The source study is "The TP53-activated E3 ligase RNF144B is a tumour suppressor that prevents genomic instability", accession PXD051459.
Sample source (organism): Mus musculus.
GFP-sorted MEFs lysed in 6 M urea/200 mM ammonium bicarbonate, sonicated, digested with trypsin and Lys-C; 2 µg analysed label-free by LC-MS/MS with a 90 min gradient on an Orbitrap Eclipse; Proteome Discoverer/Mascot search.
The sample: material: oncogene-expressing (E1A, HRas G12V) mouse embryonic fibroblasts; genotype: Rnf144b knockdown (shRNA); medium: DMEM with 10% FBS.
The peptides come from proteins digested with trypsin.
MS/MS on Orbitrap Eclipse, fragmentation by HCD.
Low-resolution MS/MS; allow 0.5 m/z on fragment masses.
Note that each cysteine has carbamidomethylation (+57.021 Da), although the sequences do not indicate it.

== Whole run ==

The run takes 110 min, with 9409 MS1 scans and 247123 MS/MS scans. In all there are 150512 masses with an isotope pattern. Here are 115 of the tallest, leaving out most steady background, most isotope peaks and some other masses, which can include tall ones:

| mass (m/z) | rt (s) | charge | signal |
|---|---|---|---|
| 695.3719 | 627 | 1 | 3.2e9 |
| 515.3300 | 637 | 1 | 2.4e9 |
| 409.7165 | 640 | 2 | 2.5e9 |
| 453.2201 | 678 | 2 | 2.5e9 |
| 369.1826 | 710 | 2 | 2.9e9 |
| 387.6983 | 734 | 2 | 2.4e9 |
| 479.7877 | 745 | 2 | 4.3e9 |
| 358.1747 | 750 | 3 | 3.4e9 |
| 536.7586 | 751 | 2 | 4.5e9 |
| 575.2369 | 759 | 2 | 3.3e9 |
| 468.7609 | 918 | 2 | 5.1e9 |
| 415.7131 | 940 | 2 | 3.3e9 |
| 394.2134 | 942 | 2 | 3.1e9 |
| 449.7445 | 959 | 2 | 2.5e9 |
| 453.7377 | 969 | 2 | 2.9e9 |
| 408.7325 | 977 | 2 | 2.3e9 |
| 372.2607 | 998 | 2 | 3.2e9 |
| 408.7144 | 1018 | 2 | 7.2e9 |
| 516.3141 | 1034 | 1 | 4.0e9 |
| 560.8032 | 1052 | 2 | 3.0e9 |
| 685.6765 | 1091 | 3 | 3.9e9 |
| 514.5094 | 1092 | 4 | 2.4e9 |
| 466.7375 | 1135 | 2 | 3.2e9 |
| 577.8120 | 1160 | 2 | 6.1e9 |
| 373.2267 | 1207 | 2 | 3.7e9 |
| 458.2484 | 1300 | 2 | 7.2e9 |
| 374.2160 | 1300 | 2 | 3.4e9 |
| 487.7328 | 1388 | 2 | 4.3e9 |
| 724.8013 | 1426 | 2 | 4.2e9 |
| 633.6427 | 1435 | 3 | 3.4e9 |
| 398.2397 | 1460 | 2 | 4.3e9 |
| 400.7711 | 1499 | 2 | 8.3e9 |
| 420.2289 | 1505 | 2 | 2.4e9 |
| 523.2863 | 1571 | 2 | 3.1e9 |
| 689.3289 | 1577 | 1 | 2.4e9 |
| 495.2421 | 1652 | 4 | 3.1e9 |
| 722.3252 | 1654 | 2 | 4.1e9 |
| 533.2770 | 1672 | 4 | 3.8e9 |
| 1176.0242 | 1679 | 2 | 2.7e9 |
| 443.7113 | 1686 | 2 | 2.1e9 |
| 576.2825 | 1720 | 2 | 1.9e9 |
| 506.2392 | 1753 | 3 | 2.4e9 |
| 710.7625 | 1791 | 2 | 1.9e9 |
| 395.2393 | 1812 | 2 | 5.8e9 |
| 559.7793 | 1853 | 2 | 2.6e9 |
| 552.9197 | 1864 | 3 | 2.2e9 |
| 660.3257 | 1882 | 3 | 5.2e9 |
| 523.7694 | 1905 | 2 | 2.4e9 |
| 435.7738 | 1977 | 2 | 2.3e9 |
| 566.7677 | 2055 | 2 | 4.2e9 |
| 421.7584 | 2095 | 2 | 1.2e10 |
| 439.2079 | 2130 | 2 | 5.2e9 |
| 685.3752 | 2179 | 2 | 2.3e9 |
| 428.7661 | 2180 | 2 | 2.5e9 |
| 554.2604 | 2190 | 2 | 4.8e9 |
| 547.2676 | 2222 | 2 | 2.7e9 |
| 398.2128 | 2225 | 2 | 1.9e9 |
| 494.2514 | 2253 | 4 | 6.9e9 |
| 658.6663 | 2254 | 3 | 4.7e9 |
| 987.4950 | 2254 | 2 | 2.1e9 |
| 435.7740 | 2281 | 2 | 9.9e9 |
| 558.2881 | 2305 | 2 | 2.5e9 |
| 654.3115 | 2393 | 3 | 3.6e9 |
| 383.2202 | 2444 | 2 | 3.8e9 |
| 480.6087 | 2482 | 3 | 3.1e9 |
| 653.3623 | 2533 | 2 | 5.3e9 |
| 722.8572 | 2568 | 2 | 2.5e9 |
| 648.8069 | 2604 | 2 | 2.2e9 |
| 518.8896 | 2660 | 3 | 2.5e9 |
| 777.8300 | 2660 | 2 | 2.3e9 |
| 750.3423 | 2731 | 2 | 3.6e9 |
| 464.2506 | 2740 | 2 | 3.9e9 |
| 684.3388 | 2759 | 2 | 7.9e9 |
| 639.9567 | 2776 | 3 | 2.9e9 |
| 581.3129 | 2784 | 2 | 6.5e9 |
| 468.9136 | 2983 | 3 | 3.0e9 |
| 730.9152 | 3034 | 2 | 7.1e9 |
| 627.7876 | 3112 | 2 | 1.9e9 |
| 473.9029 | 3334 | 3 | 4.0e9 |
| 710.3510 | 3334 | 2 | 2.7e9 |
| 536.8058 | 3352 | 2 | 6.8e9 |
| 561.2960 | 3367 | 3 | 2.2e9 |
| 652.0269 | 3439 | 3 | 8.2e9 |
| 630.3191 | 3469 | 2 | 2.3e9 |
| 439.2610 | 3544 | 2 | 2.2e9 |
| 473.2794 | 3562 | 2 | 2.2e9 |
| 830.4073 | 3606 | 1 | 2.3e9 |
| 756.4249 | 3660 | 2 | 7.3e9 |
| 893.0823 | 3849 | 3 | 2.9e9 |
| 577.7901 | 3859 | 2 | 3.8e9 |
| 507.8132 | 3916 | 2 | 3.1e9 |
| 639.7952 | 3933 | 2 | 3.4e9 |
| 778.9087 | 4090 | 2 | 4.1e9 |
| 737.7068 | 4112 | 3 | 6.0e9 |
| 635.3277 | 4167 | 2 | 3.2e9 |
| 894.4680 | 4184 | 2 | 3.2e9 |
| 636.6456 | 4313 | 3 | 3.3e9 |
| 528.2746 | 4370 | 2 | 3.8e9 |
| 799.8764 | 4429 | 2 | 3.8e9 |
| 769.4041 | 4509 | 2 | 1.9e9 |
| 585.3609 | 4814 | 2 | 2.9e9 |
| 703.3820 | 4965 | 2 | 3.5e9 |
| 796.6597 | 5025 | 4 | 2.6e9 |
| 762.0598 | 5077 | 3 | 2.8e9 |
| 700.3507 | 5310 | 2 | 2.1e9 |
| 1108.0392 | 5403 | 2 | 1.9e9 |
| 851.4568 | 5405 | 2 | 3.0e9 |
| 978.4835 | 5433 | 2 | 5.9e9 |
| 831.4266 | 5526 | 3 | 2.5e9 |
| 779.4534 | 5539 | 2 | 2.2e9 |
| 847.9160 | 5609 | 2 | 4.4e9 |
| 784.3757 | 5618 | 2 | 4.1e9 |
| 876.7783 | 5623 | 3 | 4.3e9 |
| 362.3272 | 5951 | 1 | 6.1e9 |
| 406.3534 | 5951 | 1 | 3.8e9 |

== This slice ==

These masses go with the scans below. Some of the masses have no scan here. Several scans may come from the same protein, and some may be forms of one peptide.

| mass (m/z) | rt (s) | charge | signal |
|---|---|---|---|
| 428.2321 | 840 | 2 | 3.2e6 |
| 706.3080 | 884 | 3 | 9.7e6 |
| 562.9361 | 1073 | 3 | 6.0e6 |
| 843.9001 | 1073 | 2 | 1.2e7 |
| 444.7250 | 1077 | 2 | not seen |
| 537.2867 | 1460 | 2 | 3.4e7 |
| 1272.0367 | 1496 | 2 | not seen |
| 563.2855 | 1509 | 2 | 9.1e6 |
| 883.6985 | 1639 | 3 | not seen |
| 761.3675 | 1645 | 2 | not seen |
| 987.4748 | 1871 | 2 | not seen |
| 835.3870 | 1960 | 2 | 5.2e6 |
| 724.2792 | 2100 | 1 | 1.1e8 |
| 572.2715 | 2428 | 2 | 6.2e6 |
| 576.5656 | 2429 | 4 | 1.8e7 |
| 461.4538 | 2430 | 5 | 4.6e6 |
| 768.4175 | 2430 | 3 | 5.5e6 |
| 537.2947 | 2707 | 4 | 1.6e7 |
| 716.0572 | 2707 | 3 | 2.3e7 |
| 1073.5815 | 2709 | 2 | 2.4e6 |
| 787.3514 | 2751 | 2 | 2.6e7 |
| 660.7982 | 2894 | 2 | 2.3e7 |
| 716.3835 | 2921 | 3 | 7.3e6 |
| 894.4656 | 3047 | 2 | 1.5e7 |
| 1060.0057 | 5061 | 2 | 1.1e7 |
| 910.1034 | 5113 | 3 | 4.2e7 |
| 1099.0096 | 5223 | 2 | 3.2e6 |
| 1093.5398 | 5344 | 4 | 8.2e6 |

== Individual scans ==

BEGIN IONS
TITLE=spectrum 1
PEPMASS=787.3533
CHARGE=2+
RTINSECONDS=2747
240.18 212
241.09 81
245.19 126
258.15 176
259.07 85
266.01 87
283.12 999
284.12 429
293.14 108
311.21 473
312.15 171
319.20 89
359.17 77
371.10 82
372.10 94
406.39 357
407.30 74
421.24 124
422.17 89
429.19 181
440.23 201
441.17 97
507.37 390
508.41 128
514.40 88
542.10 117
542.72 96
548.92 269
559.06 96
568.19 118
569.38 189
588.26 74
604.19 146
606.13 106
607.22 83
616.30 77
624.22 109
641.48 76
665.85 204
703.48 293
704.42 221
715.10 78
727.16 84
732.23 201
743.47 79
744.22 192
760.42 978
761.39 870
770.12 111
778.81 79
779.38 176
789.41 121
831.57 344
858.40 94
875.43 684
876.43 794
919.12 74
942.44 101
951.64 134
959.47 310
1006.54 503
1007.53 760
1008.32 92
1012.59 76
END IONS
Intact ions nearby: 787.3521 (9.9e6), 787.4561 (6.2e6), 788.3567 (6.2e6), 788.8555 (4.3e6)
Call: FYEQMN[Deamidated]GPVTSGSR
Posterior probability: 0.90
Protein: Elongation factor 1-delta (Eef1d, P57776)
What each peak is: 245.19 = y2-17, 283.12 = a2, 293.14 = b2-18, 311.21 = b2, 319.20 = y3, 406.39 = y4, 407.30 = y4 M+1, 440.23 = b3, 507.37 = y5, 508.41 = y5 M+1, 568.19 = b4 or y11(2+), 588.26 = y6-18, 703.48 = y7, 743.47 = y8-17, 760.42 = y8, 875.43 = y9, 1006.54 = y10

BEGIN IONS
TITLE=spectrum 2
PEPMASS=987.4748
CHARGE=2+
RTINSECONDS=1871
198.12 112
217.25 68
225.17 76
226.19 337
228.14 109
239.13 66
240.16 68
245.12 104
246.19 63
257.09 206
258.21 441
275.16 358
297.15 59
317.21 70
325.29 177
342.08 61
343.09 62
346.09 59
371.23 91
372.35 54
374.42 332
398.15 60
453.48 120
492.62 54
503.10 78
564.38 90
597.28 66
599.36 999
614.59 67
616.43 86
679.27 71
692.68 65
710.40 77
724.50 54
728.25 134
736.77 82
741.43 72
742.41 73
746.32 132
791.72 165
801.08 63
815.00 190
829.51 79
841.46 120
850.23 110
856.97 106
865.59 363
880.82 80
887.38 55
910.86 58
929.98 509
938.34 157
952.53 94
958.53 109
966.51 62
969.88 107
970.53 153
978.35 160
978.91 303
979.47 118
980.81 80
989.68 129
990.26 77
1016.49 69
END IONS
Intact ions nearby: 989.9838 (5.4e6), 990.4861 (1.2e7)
Call: DETGQSLREETEPQVQK
Posterior probability: 0.99
Protein: tRNA (guanine(6)-N(2))-methyltransferase THUMP3 (Thumpd3, P97770)
What each peak is: 245.12 = b2, 257.09 = y2-18, 275.16 = y2, 346.09 = b3, 374.42 = y3, 599.36 = y5, 710.40 = y6-18, 728.25 = y6, 815.00 = y14(2+), 829.51 = y7, 865.59 = y15(2+), 887.38 = b8, 929.98 = y16(2+), 958.53 = y8, 978.91 = p-18(2+), 1016.49 = b9

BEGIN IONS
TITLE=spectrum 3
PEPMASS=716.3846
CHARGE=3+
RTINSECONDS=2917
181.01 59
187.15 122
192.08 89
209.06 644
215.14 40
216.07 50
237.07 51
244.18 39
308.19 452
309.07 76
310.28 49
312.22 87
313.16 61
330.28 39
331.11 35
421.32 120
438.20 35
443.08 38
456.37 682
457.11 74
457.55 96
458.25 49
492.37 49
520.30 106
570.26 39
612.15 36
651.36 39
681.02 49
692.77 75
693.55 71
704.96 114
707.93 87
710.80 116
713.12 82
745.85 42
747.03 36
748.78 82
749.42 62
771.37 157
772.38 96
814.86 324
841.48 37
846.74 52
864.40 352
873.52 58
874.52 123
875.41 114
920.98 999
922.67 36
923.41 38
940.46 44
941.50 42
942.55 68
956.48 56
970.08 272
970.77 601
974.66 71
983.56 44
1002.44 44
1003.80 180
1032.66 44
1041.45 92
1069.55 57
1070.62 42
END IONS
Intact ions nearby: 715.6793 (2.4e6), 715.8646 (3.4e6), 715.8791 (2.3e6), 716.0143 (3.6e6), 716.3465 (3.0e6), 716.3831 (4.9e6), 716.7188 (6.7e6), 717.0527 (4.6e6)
Call: AHVIVMAATNRPN[Deamidated]SIDPALR
Posterior probability: 0.90
Protein: Transitional endoplasmic reticulum ATPase (Vcp, Q01853)
What each peak is: 181.01 = a2, 209.06 = b2, 308.19 = b3, 421.32 = b4, 456.37 = y4, 520.30 = b5, 651.36 = b6, 710.80 = p-18(3+), 748.78 = y14(2+), 771.37 = y7, 772.38 = y7 M+1, 814.86 = y15(2+), 864.40 = y16(2+), 920.98 = y17(2+), 970.08 = y18(2+), 983.56 = y9

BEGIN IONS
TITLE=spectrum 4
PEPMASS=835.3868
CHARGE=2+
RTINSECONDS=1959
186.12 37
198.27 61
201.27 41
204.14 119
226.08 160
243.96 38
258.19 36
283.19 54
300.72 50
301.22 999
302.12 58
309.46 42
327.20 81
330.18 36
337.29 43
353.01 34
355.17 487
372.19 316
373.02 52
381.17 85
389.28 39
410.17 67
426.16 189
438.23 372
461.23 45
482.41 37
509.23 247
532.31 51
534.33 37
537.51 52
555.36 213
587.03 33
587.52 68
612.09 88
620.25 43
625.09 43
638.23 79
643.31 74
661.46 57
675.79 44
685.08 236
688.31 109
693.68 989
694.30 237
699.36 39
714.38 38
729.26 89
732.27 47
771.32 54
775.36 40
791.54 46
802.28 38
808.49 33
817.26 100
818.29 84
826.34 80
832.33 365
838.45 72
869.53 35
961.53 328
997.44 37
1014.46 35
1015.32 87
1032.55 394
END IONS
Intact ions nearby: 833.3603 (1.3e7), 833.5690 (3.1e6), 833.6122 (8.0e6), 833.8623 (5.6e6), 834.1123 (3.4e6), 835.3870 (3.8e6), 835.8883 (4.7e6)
Call: [Gln->pyro-Glu]-QTAPGAEAEGSTSQAPGK
Posterior probability: 0.99
Protein: Alpha-taxilin (Txlna, Q6PAM1)
What each peak is: 186.12 = y2-18, 204.14 = y2, 283.19 = y3-18, 301.22 = y3, 355.17 = y4-17, 372.19 = y4, 373.02 = y4 M+1, 381.17 = b4, 410.17 = a5, 438.23 = b5, 509.23 = b6, 620.25 = b7-18, 638.23 = b7, 688.31 = y7, 693.68 = y15(2+), 729.26 = y16(2+), 775.36 = y8, 826.34 = p-18(2+), 832.33 = y9, 838.45 = b9, 961.53 = y10, 1014.46 = y11-18, 1032.55 = y11

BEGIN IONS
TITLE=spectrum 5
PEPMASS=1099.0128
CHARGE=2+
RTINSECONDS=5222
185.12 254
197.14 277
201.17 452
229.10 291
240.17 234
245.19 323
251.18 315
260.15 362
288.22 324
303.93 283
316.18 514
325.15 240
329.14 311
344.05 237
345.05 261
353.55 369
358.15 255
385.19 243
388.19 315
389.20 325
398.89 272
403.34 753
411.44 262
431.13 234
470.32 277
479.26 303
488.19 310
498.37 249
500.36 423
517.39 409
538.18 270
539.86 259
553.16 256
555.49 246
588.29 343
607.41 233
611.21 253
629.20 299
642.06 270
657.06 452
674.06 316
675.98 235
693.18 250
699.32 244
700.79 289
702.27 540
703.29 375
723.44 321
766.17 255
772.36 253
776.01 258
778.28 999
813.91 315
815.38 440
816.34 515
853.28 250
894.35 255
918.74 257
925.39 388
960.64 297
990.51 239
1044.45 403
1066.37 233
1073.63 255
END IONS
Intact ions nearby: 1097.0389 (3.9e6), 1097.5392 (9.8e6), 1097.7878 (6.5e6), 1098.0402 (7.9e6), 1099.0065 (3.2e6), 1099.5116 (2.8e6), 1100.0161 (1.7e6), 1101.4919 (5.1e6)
Call: SAEDLTDGSYDDILNAEQLK
Posterior probability: 0.90
Protein: Armadillo repeat-containing protein 10 (Armc10, Q9D0L7)
What each peak is: 260.15 = y2 or a3, 288.22 = b3, 385.19 = b4-18, 388.19 = y3, 403.34 = b4, 498.37 = b5-18, 517.39 = y4, 588.29 = y5, 702.27 = y6, 815.38 = y7

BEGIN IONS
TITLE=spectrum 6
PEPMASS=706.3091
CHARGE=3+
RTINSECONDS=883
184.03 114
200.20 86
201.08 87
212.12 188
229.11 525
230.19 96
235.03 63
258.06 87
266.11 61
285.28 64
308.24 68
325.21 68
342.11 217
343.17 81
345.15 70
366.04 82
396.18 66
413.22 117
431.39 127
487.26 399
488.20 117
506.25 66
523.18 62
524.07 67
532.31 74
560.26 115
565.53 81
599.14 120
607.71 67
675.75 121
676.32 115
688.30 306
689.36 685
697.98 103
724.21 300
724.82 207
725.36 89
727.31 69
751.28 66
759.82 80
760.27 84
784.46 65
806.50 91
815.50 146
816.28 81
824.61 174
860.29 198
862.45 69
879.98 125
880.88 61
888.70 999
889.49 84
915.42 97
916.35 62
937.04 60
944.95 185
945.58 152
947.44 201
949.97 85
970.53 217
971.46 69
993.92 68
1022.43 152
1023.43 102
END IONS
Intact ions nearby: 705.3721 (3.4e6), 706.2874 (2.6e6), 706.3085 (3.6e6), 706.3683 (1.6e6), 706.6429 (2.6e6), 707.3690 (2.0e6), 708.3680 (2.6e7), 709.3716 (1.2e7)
Call: NNLGAEAPHQN[Deamidated]GECHPNEK
Posterior probability: 0.95
Protein: Heat shock protein 105 kDa (Hsph1, Q61699)
What each peak is: 201.08 = a2, 212.12 = b2-17, 229.11 = b2, 258.06 = y2-18, 325.21 = b3-17, 342.11 = b3, 487.26 = y4, 488.20 = y4 M+1, 599.14 = b6, 675.75 = y11(2+), 724.21 = y12(2+), 760.27 = y13(2+), 784.46 = y6, 824.61 = y14(2+), 860.29 = y15(2+), 888.70 = y16(2+), 944.95 = y17(2+), 970.53 = y8, 971.46 = y8 M+1

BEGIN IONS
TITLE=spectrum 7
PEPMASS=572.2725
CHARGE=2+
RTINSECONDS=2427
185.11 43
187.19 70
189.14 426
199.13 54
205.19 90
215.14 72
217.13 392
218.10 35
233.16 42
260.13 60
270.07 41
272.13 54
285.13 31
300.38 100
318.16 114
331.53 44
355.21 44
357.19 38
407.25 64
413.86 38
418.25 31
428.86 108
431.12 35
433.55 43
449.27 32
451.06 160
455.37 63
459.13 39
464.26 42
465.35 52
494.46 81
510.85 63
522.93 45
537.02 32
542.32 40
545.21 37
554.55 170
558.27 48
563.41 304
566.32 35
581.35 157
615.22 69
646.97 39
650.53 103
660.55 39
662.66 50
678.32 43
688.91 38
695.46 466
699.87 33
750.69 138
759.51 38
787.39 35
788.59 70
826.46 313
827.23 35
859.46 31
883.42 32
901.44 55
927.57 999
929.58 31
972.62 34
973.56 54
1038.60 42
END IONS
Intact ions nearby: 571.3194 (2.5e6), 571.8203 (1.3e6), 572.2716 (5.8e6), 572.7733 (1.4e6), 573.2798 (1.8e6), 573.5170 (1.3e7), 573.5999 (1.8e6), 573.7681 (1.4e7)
Call: SETMNSSFLK
Posterior probability: 0.99
Protein: Condensin complex subunit 2 (Ncaph, Q8C156)
What each peak is: 189.14 = a2, 199.13 = b2-18, 217.13 = b2, 260.13 = y2, 300.38 = b3-18, 318.16 = b3, 407.25 = y3, 431.12 = b4-18, 449.27 = b4, 494.46 = y4, 545.21 = b5-18, 563.41 = p-18(2+), 581.35 = y5, 650.53 = b6, 678.32 = y6-17, 695.46 = y6, 826.46 = y7, 927.57 = y8, 1038.60 = y9-18

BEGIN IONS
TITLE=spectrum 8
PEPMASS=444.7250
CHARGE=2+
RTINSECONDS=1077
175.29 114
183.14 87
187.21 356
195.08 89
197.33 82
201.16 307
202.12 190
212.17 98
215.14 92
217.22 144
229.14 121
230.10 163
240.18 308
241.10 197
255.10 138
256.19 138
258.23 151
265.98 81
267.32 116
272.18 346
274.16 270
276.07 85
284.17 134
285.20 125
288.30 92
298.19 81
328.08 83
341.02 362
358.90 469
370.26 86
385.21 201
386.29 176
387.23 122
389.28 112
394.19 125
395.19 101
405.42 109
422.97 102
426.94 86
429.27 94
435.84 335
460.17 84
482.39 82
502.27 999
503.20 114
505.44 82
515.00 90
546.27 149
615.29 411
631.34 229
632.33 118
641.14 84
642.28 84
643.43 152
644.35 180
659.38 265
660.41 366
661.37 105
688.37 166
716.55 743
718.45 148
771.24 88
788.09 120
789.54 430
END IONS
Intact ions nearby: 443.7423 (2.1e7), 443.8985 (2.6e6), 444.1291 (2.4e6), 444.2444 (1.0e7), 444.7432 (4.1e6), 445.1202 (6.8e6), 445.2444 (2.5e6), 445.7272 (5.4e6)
Call: EQEDIVR
Posterior probability: 0.90
Protein: Intersectin-2 (Itsn2, Q9Z0R6)
What each peak is: 230.10 = a2, 240.18 = b2-18, 258.23 = b2, 274.16 = y2, 370.26 = y3-17 or b3-17, 435.84 = p-18(2+), 502.27 = y4, 503.20 = y4 M+1, 615.29 = b5, 631.34 = y5, 632.33 = y5 M+1

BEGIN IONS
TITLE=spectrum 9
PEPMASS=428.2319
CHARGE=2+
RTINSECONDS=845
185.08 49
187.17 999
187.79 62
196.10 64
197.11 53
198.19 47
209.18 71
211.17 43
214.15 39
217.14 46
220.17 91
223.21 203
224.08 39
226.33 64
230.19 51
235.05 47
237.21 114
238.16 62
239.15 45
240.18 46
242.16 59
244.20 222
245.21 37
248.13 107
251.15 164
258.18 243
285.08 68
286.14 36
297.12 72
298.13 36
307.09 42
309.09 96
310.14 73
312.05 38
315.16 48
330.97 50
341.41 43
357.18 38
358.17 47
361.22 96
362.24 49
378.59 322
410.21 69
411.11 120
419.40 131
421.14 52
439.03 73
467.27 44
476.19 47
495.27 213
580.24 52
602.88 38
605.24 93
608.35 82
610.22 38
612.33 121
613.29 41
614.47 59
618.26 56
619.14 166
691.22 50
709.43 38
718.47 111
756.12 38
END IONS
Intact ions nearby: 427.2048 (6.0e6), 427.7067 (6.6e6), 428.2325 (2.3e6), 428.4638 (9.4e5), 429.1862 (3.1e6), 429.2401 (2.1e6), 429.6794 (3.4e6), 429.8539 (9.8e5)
Call: HIEDLTK
Posterior probability: 0.99
Protein: GRIP and coiled-coil domain-containing protein 2 (Gcc2, Q8CHG3)
What each peak is: 223.21 = a2, 248.13 = y2, 251.15 = b2, 361.22 = y3, 419.40 = p-18(2+), 467.27 = a4, 476.19 = y4, 495.27 = b4, 605.24 = y5, 608.35 = b5, 709.43 = b6, 718.47 = y6

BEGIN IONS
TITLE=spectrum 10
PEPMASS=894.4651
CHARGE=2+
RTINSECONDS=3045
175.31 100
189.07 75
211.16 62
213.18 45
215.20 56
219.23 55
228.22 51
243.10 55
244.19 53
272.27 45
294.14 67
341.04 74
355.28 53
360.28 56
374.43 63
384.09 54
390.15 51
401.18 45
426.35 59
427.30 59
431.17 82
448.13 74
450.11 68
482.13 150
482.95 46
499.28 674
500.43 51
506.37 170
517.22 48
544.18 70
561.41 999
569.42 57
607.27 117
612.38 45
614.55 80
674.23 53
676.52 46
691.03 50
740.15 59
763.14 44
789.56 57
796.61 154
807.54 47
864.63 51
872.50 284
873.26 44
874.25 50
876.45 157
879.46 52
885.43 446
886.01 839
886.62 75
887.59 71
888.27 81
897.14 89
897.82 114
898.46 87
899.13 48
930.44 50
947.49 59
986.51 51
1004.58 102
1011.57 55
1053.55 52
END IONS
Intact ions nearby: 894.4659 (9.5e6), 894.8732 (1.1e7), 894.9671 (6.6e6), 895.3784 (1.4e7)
Call: RVQDLTAGGITDIGSER
Posterior probability: 0.99
Protein: Alpha-taxilin (Txlna, Q6PAM1)
What each peak is: 175.31 = y1, 228.22 = a2, 431.17 = y4-17, 448.13 = y4, 482.13 = b4-17, 482.95 = b4-17 M+1, 499.28 = b4, 500.43 = b4 M+1, 506.37 = b10(2+), 561.41 = y5, 612.38 = b5, 676.52 = y6, 872.50 = y8-18, 885.43 = p-18(2+), 898.46 = b9, 930.44 = y9-17, 947.49 = y9, 986.51 = y10-18, 1004.58 = y10, 1011.57 = b10

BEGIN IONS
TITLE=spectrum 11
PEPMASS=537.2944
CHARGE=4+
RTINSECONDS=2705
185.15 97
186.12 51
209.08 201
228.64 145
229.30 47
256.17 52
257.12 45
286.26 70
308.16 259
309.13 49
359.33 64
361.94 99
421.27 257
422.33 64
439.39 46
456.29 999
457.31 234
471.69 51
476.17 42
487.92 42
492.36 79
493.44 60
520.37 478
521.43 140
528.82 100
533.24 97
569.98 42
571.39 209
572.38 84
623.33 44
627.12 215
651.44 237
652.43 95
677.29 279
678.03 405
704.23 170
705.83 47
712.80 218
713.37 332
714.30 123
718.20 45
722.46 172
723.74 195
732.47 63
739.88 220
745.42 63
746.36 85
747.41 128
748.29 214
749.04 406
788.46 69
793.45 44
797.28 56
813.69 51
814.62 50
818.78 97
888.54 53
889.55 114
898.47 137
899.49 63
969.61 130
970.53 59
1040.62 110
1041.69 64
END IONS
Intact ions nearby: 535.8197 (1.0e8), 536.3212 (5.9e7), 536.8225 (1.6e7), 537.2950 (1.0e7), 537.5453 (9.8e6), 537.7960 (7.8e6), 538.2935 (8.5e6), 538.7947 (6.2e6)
Relative to scan 3, the neutral mass is about 0.98 Da lighter. Recurring here: scan 3's b2, b3, b4, b5, b6, y4, y14(2+) and y18(2+).
Call: AHVIVMAATNRPNSIDPALR
Posterior probability: 0.99
Protein: Transitional endoplasmic reticulum ATPase (Vcp, Q01853)
What each peak is: 209.08 = b2, 228.64 = y4(2+), 286.26 = y5(2+), 308.16 = b3, 359.33 = y3, 361.94 = b7(2+), 421.27 = b4, 422.33 = b4 M+1, 456.29 = y4, 457.31 = y4 M+1, 520.37 = b5, 521.43 = b5 M+1, 571.39 = y5, 572.38 = y5 M+1, 627.12 = y11(2+), 651.44 = b6, 652.43 = b6 M+1, 677.29 = y12(2+), 713.37 = y13(2+), 722.46 = b7, 748.29 = y14(2+), 788.46 = b15(2+), 793.45 = b8, 969.61 = y18(2+)

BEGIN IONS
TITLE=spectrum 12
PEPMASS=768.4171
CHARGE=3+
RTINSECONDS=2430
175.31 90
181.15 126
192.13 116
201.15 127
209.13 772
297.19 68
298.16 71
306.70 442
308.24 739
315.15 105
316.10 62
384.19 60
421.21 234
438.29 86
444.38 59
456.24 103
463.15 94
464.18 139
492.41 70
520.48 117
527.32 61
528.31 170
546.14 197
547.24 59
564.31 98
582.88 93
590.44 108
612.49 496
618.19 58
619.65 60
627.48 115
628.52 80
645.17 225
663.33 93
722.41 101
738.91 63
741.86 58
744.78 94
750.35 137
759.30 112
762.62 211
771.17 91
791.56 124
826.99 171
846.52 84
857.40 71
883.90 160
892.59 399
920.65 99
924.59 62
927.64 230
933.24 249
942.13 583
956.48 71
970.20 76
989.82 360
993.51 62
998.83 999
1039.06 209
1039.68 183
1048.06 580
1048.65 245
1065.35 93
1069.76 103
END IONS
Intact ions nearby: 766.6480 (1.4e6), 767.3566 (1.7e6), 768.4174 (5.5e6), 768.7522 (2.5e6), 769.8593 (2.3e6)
Against scan 3, this peptide measures about 156.10 Da heavier. Recurring here: that scan's b2, b3 and b5. Moved by the same mass, divided by the ion's charge: that scan's y4 to 612.49 (y5 here), y7 to 927.64 (y8 here), y14(2+) to 826.99 (y15(2+) here), y15(2+) to 892.59 (y16(2+) here), y16(2+) to 942.13 (y17(2+) here).
Call: AHVIVMAATNRPN[Deamidated]SIDPALRR
Posterior probability: 0.90
Protein: Transitional endoplasmic reticulum ATPase (Vcp, Q01853)
What each peak is: 175.31 = y1, 181.15 = a2, 209.13 = b2, 306.70 = y5(2+), 308.24 = b3, 444.38 = y3, 492.41 = a5, 520.48 = b5, 528.31 = y14(3+), 582.88 = b11(2+), 612.49 = y5, 722.41 = b7, 762.62 = p-18(3+), 791.56 = y14(2+), 826.99 = y15(2+), 846.52 = b16(2+), 892.59 = y16(2+), 927.64 = y8, 933.24 = y17-18(2+), 942.13 = y17(2+), 989.82 = y18-18(2+), 998.83 = y18(2+), 1048.06 = y19(2+), 1065.35 = b20(2+)

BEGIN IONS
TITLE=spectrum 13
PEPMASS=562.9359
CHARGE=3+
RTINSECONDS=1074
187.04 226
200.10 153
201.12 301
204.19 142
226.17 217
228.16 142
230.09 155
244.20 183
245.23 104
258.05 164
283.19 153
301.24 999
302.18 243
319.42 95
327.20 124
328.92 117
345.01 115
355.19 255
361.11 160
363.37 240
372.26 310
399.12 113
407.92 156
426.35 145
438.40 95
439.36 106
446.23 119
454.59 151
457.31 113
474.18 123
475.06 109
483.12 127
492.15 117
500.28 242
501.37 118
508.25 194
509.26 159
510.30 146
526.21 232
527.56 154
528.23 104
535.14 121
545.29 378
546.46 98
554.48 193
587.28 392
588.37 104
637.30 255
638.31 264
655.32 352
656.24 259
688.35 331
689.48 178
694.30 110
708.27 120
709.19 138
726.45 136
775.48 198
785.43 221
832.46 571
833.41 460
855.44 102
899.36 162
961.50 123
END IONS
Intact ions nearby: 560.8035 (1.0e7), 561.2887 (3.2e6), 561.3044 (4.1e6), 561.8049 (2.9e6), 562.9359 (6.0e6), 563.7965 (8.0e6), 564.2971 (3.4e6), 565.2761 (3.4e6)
Against scan 4, the neutral mass is about 17.03 Da heavier. The peaks in common include that scan's y2, y3, y4, y7, y8, y9 and y10. Shifted by that mass: that scan's b6 to 526.21, b7 to 655.32, b9 to 855.44.
Call: QTAPGAEAEGSTSQAPGK
Posterior probability: 0.99
Protein: Alpha-taxilin (Txlna, Q6PAM1)
What each peak is: 204.19 = y2, 230.09 = b2, 283.19 = b3-18 or y3-18, 301.24 = y3, 355.19 = y4-17, 372.26 = y4, 500.28 = y5, 526.21 = b6, 587.28 = y6, 588.37 = y6 M+1, 637.30 = b7-18, 638.31 = b7-17, 655.32 = b7, 688.35 = y7, 689.48 = y7 M+1, 694.30 = b15(2+) or y15(2+), 726.45 = b8, 775.48 = y8, 832.46 = y9, 855.44 = b9, 961.50 = y10

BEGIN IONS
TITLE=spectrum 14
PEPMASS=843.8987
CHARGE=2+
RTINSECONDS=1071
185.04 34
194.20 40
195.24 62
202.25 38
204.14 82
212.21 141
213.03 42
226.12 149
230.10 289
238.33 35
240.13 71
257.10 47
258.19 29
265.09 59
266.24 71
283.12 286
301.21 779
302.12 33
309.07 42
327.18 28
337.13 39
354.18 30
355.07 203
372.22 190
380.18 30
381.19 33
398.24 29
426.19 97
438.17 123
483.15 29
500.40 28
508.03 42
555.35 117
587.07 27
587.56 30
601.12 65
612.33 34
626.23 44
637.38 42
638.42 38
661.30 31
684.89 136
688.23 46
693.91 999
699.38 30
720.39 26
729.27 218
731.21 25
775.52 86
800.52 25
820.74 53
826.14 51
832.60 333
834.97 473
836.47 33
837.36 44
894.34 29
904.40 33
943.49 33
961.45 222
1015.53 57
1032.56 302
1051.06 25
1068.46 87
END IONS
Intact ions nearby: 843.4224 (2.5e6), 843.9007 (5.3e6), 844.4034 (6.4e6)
Same neutral mass as scan 13, in a different charge state and at about the same time. Recurring here: scan 13's b2, y2, y4, y5, y8, y9 and y10.
Call: QTAPGAEAEGSTSQAPGK
Posterior probability: 0.99
Protein: Alpha-taxilin (Txlna, Q6PAM1)
What each peak is: 202.25 = a2, 204.14 = y2, 212.21 = b2-18, 230.10 = b2, 283.12 = b3-18, 301.21 = y3 or b3, 354.18 = y4-18, 372.22 = y4, 380.18 = b4-18, 381.19 = b4-17, 398.24 = b4, 438.17 = b5-17, 500.40 = y5, 637.38 = b7-18, 684.89 = y15-18(2+), 693.91 = y15(2+), 729.27 = y16(2+), 775.52 = y8, 832.60 = y9, 834.97 = p-18(2+), 837.36 = b9-18, 894.34 = b10-18, 943.49 = y10-18, 961.45 = y10, 1015.53 = y11-17, 1032.56 = y11

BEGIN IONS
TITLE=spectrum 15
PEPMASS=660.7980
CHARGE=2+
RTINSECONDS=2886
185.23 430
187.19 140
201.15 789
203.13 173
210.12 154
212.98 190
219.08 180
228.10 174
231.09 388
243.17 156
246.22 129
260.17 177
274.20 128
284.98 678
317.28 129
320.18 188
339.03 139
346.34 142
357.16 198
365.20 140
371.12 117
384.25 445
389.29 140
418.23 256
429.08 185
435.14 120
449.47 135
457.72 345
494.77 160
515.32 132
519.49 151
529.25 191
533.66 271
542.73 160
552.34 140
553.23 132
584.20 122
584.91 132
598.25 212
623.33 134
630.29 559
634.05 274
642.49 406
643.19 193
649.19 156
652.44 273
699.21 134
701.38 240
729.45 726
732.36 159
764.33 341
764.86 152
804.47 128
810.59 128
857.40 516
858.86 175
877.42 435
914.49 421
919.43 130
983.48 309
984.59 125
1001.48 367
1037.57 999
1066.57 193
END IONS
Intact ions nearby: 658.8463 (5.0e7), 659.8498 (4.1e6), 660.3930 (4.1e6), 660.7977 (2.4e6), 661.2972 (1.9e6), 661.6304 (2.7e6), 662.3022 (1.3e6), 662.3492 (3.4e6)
Call: FHVMDVQGSTEA
Posterior probability: 0.99
Protein: Protein disulfide-isomerase A4 (Pdia4, P08003)
What each peak is: 201.15 = y2-18, 219.08 = y2, 320.18 = y3, 384.25 = b3, 457.72 = b8(2+), 515.32 = b4, 630.29 = b5, 701.38 = a6, 729.45 = b6, 857.40 = b7, 914.49 = b8, 919.43 = y9-18, 983.48 = b9-18, 984.59 = b9-18 M+1, 1001.48 = b9

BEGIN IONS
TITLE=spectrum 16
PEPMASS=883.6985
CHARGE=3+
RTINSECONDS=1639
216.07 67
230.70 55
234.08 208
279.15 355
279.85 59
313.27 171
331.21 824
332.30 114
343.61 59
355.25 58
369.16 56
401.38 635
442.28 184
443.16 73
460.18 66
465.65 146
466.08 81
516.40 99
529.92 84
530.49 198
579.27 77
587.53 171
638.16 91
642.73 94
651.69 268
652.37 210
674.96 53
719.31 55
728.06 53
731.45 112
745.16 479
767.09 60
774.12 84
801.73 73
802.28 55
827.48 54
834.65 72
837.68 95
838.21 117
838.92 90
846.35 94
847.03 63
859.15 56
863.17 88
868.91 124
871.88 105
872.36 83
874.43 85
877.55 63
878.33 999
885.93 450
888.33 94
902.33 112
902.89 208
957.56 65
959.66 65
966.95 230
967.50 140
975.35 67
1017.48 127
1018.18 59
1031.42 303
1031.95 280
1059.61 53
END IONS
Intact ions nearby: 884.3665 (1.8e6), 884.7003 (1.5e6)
Call: RREDEDEENEWGEEEEEQPSK
Posterior probability: 0.99
Protein: Spliceosome associated factor 3, U4/U6 recycling protein (Sart3, Q9JLI8)
What each peak is: 216.07 = y2-18, 234.08 = y2, 279.15 = b4(2+), 313.27 = b2, 331.21 = y3, 343.61 = b5(2+), 401.38 = b6(2+), 442.28 = b3, 443.16 = b3 M+1, 465.65 = b7(2+), 530.49 = b8(2+), 587.53 = b9(2+), 642.73 = b10-18(2+), 651.69 = b10(2+), 745.16 = b11(2+), 838.21 = b13(2+), 846.35 = y7, 902.33 = b14(2+) or a7, 957.56 = y8-18, 966.95 = b15(2+), 975.35 = y8, 1031.42 = b16(2+), 1059.61 = b8

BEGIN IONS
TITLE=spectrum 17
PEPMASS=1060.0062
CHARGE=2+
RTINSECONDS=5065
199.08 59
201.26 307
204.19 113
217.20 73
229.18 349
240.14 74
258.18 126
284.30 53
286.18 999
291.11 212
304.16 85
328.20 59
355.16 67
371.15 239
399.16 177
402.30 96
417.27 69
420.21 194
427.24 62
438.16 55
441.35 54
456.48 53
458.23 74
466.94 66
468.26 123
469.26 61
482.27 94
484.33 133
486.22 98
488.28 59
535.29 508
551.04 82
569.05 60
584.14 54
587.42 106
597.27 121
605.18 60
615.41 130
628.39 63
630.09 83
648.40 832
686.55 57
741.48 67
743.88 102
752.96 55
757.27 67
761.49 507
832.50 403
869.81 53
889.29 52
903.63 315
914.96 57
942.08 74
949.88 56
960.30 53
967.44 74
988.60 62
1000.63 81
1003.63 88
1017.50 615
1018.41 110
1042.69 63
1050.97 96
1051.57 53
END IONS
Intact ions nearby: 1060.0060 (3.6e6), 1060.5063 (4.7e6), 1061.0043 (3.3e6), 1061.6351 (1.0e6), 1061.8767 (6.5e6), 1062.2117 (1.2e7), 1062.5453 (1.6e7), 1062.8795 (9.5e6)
Call: DLGLSESGEDVNAAILDESGK
Posterior probability: 0.99
Protein: Protein disulfide-isomerase A4 (Pdia4, P08003)
What each peak is: 201.26 = a2, 204.19 = y2, 229.18 = b2, 258.18 = a3, 286.18 = b3, 291.11 = y3, 399.16 = b4, 402.30 = y4-18, 420.21 = y4, 458.23 = a5, 468.26 = b5-18, 486.22 = b5, 535.29 = y5, 587.42 = a6, 597.27 = b6-18, 615.41 = b6, 648.40 = y6, 741.48 = b8-18, 743.88 = y15-18(2+), 752.96 = y15(2+), 761.49 = y7, 832.50 = y8, 903.63 = y9, 1000.63 = y10-17, 1017.50 = y10, 1018.41 = y10 M+1, 1050.97 = p-18(2+)

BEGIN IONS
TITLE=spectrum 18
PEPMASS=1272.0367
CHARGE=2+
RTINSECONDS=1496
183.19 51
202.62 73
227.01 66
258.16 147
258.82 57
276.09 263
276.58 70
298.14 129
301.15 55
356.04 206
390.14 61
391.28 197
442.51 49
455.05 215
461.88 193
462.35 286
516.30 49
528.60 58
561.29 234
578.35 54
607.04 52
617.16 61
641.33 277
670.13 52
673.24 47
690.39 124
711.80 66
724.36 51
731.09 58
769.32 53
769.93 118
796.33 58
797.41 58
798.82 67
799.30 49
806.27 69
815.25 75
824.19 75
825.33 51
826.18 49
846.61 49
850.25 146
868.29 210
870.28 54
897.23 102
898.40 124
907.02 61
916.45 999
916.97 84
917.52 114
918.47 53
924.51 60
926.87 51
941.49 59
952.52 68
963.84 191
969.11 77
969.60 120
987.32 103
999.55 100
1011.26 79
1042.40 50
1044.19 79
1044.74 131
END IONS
Call: EADTEANHTESGQEGAPEEVADEK
Posterior probability: 0.99
Protein: Condensin complex subunit 2 (Ncaph, Q8C156)
What each peak is: 183.19 = b2-18, 258.16 = y2-18, 276.09 = y2, 298.14 = b3-18, 391.28 = y3, 462.35 = y4, 561.29 = y5, 617.16 = b6, 673.24 = y6-17, 690.39 = y6, 850.25 = b8-18, 868.29 = b8, 907.02 = y17(2+), 916.45 = y8, 941.49 = a9, 952.52 = b9-17, 963.84 = y18(2+), 969.60 = b9 or y9-18, 987.32 = y9, 999.55 = y19(2+), 1044.74 = y10

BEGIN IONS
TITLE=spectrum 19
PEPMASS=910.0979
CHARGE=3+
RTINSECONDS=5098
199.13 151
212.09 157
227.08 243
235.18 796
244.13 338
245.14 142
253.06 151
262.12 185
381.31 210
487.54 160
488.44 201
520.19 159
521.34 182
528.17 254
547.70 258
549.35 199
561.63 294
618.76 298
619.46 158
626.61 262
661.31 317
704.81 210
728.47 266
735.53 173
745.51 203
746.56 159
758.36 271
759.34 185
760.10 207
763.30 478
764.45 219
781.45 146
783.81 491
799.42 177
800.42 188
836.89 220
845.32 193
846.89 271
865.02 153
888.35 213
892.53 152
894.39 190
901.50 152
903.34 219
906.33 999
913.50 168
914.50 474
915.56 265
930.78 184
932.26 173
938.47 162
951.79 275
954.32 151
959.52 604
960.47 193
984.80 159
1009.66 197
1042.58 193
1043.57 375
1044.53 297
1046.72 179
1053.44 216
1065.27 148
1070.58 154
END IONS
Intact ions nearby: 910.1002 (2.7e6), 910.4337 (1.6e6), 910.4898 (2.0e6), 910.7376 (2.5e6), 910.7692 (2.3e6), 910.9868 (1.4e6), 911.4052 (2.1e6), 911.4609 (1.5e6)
Call: VYPETGYINYDQLEEN[Deamidated]ASLFHPK
Posterior probability: 0.45
Alternative assignments: VYPETGYIN[Deamidated]YDQLEENASLFHPK, 0.40; none of these, 0.15
The fragments leave the site open.
Protein: Serine hydroxymethyltransferase, cytosolic (Shmt1, P50431)
What each peak is, assuming the first: 235.18 = a2, 244.13 = y2, 381.31 = y3, 528.17 = y4, 728.47 = y6, 781.45 = y7-18, 799.42 = y7, 846.89 = y14(2+), 903.34 = y15(2+), 914.50 = y8, 915.56 = y8 M+1, 1043.57 = y9

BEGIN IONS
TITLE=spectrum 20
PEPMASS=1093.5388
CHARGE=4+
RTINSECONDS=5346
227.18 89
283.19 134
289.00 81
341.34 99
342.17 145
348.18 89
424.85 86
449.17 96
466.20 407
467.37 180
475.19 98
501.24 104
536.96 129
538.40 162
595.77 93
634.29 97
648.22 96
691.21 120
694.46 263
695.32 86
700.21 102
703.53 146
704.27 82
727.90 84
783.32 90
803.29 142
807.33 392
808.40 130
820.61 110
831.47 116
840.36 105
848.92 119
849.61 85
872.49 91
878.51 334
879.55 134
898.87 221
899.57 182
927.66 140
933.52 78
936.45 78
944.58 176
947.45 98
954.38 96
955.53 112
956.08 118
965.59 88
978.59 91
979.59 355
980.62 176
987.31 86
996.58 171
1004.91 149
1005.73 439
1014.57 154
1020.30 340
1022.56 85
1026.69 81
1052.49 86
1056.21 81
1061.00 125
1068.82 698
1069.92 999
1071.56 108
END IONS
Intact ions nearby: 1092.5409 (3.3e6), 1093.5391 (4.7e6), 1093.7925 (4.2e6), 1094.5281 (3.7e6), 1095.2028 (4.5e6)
Call: RALQAYHLDPQCWGVNVQPYSGSPANFAVYTALVEPHGR picked at isotope +2
Posterior probability: 0.35
Alternative assignments: RALQAYHLDPQ[Deamidated]CWGVNVQPYSGSPANFAVYTALVEPHGR picked at isotope +1, 0.20; RALQAYHLDPQCWGVN[Deamidated]VQPYSGSPANFAVYTALVEPHGR picked at isotope +1, 0.10; RALQAYHLDPQCWGVNVQPYSGSPAN[Deamidated]FAVYTALVEPHGR picked at isotope +1, 0.10; none of these, 0.25
The extra dalton could be deamidation or an isotope peak.
Protein: Serine hydroxymethyltransferase, cytosolic (Shmt1, P50431), if the peptide is right
What each peak is, assuming the first: 341.34 = b3, 466.20 = y4, 694.46 = y6, 695.32 = y6 M+1, 703.53 = b6, 807.33 = y7, 808.40 = y7 M+1, 820.61 = b13(2+), 840.36 = b7, 848.92 = b14(2+), 878.51 = y8, 879.55 = y8 M+1, 936.45 = b8-17, 955.53 = b16(2+), 979.59 = y9, 980.62 = y9 M+1, 987.31 = y19(2+), 1020.30 = b27(3+) or y28-18(3+), 1068.82 = y20(2+)

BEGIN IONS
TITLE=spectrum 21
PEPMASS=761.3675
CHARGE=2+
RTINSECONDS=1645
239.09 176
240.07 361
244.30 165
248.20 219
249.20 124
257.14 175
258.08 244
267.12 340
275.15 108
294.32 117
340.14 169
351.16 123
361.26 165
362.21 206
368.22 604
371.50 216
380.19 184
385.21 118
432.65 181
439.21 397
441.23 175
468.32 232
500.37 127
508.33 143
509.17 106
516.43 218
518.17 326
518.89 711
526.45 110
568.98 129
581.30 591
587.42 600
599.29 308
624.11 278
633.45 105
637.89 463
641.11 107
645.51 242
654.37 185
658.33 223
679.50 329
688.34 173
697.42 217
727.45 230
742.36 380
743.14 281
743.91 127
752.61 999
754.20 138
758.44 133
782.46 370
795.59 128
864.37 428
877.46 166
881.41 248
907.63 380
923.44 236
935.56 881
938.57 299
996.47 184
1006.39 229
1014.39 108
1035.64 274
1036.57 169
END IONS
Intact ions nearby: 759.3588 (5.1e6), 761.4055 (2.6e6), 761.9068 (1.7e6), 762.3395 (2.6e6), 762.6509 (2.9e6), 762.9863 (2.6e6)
Call: [Gln->pyro-Glu]-QQQASDVHELQQK
Posterior probability: 0.99
Protein: GRIP and coiled-coil domain-containing protein 2 (Gcc2, Q8CHG3)
What each peak is: 240.07 = b2, 257.14 = y2-18, 275.15 = y2, 340.14 = a3, 351.16 = b3-17, 368.22 = b3, 385.21 = y3-18, 439.21 = b4, 441.23 = y7(2+), 508.33 = b5-18, 516.43 = y4, 645.51 = y5, 752.61 = p-18(2+), 782.46 = y6, 877.46 = b8, 881.41 = y7, 996.47 = y8, 1006.39 = b9

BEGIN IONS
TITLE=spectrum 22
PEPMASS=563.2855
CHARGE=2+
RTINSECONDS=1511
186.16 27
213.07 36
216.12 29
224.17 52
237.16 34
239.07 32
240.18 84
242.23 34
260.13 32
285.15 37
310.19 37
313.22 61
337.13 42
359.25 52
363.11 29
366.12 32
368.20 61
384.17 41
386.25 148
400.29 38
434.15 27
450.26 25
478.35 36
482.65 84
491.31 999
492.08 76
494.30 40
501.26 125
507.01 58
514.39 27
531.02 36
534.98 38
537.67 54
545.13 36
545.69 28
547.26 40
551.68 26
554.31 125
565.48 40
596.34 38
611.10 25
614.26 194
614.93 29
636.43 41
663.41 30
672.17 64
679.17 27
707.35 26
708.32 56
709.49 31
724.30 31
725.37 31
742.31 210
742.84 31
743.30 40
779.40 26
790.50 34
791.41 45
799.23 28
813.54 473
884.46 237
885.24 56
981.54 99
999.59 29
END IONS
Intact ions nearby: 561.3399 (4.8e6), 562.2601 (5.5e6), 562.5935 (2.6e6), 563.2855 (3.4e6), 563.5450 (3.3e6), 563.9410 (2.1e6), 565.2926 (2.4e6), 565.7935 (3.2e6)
Call: GSPAAQLDGGPR
Posterior probability: 0.99
Protein: Peroxisomal biogenesis factor 39 (Pex39, Q9D727)
What each peak is: 224.17 = b3-18, 242.23 = b3, 285.15 = a4, 313.22 = b4, 366.12 = b5-18, 368.20 = y4-18, 384.17 = b5, 386.25 = y4, 491.31 = y10(2+), 494.30 = b6-18, 501.26 = y5, 554.31 = p-18(2+), 596.34 = y6-18, 614.26 = y6, 724.30 = y7-18, 725.37 = y7-17, 742.31 = y7, 779.40 = b9-18, 813.54 = y8, 884.46 = y9, 981.54 = y10

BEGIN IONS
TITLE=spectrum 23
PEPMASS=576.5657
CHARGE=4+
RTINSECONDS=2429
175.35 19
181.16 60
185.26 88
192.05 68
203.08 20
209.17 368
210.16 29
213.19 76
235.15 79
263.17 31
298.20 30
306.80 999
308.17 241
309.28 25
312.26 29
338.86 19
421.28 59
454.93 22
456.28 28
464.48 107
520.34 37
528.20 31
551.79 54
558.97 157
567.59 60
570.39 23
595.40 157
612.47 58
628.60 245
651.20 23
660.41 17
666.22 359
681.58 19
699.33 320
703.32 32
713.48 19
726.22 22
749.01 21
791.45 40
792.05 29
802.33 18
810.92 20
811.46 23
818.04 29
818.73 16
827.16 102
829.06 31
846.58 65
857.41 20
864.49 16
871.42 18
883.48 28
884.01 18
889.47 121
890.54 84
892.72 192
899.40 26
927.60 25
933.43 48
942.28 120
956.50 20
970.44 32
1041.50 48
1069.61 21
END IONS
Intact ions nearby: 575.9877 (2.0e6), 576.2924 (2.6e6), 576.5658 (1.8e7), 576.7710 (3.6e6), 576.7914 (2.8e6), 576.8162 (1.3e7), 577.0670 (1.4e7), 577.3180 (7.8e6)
Same neutral mass as scan 12, in a different charge state and at about the same time. Shared peaks include that scan's b16(2+), y5, y5(2+), y8, y14(2+), y15(2+), y16(2+) and y17(2+).
Call: AHVIVMAATNRPN[Deamidated]SIDPALRR
Posterior probability: 0.75
Alternative assignments: AHVIVMAATN[Deamidated]RPNSIDPALRR, 0.15
The fragments leave the site open.
Protein: Transitional endoplasmic reticulum ATPase (Vcp, Q01853)
What each peak is, assuming the first: 181.16 = a2, 209.17 = b2, 306.80 = y5(2+), 308.17 = b3, 421.28 = b4, 464.48 = y8(2+), 520.34 = b5, 570.39 = y10(2+), 595.40 = y5-17 or y16(3+), 612.47 = y5, 628.60 = y17(3+), 666.22 = y18(3+), 699.33 = y19(3+), 791.45 = y14(2+), 827.16 = y15(2+), 846.58 = b16(2+), 892.72 = y16(2+), 927.60 = y8, 942.28 = y17(2+)

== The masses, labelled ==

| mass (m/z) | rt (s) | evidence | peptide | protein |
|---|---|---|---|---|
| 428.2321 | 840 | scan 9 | HIEDLTK | Gcc2 |
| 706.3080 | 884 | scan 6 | NNLGAEAPHQN[Deamidated]GECHPNEK | Hsph1 |
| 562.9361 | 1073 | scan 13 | QTAPGAEAEGSTSQAPGK | Txlna |
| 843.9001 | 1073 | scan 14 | QTAPGAEAEGSTSQAPGK | Txlna |
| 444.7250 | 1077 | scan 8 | EQEDIVR | Itsn2 |
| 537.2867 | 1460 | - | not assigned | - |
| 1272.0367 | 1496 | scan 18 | EADTEANHTESGQEGAPEEVADEK | Ncaph |
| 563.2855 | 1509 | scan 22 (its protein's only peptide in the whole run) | GSPAAQLDGGPR | Pex39 (rests on one peptide) |
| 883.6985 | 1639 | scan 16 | RREDEDEENEWGEEEEEQPSK | Sart3 |
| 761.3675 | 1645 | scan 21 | [Gln->pyro-Glu]-QQQASDVHELQQK | Gcc2 |
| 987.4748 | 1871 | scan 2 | DETGQSLREETEPQVQK | Thumpd3 |
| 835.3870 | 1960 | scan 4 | [Gln->pyro-Glu]-QTAPGAEAEGSTSQAPGK | Txlna |
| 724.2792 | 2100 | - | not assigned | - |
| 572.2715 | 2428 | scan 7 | SETMNSSFLK | Ncaph |
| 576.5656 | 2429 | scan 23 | AHVIVMAATNRPN[Deamidated]SIDPALRR (site uncertain) | Vcp |
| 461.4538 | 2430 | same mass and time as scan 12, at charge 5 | AHVIVMAATNRPN[Deamidated]SIDPALRR | Vcp |
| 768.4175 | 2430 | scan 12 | AHVIVMAATNRPN[Deamidated]SIDPALRR | Vcp |
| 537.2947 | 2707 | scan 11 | AHVIVMAATNRPNSIDPALR | Vcp |
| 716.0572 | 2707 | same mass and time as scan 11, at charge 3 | AHVIVMAATNRPNSIDPALR | Vcp |
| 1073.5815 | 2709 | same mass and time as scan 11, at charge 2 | AHVIVMAATNRPNSIDPALR | Vcp |
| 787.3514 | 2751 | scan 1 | FYEQMN[Deamidated]GPVTSGSR | Eef1d |
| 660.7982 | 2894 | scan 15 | FHVMDVQGSTEA | Pdia4 |
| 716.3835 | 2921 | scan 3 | AHVIVMAATNRPN[Deamidated]SIDPALR | Vcp |
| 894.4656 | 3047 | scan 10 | RVQDLTAGGITDIGSER | Txlna |
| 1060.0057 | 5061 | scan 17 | DLGLSESGEDVNAAILDESGK | Pdia4 |
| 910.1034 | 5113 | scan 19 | VYPETGYINYDQLEEN[Deamidated]ASLFHPK (site uncertain) | Shmt1 |
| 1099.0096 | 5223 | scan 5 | SAEDLTDGSYDDILNAEQLK | Armc10 |
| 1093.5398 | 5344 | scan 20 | RALQAYHLDPQCWGVNVQPYSGSPANFAVYTALVEPHGR picked at isotope +2 (only a guess) | Shmt1, if the peptide is right |

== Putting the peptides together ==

- Scans 3, 11, 12 and 23: 2 peptides of Transitional endoplasmic reticulum ATPase (Vcp, Q01853). These scans cover residues 339-359 of its 806 residues.
- Scans 4, 10, 13 and 14: 2 peptides of Alpha-taxilin (Txlna, Q6PAM1). These scans cover residues 36-53 and 484-500 of its 554 residues.
- Scans 7 and 18: 2 peptides of Condensin complex subunit 2 (Ncaph, Q8C156). These scans cover residues 6-15 and 652-675 of its 731 residues.
- Scans 9 and 21: 2 peptides of GRIP and coiled-coil domain-containing protein 2 (Gcc2, Q8CHG3). These scans cover residues 505-517 and 1038-1044 of its 1680 residues.
- Scans 15 and 17: 2 peptides of Protein disulfide-isomerase A4 (Pdia4, P08003). These scans cover residues 364-375 and 457-477 of its 638 residues.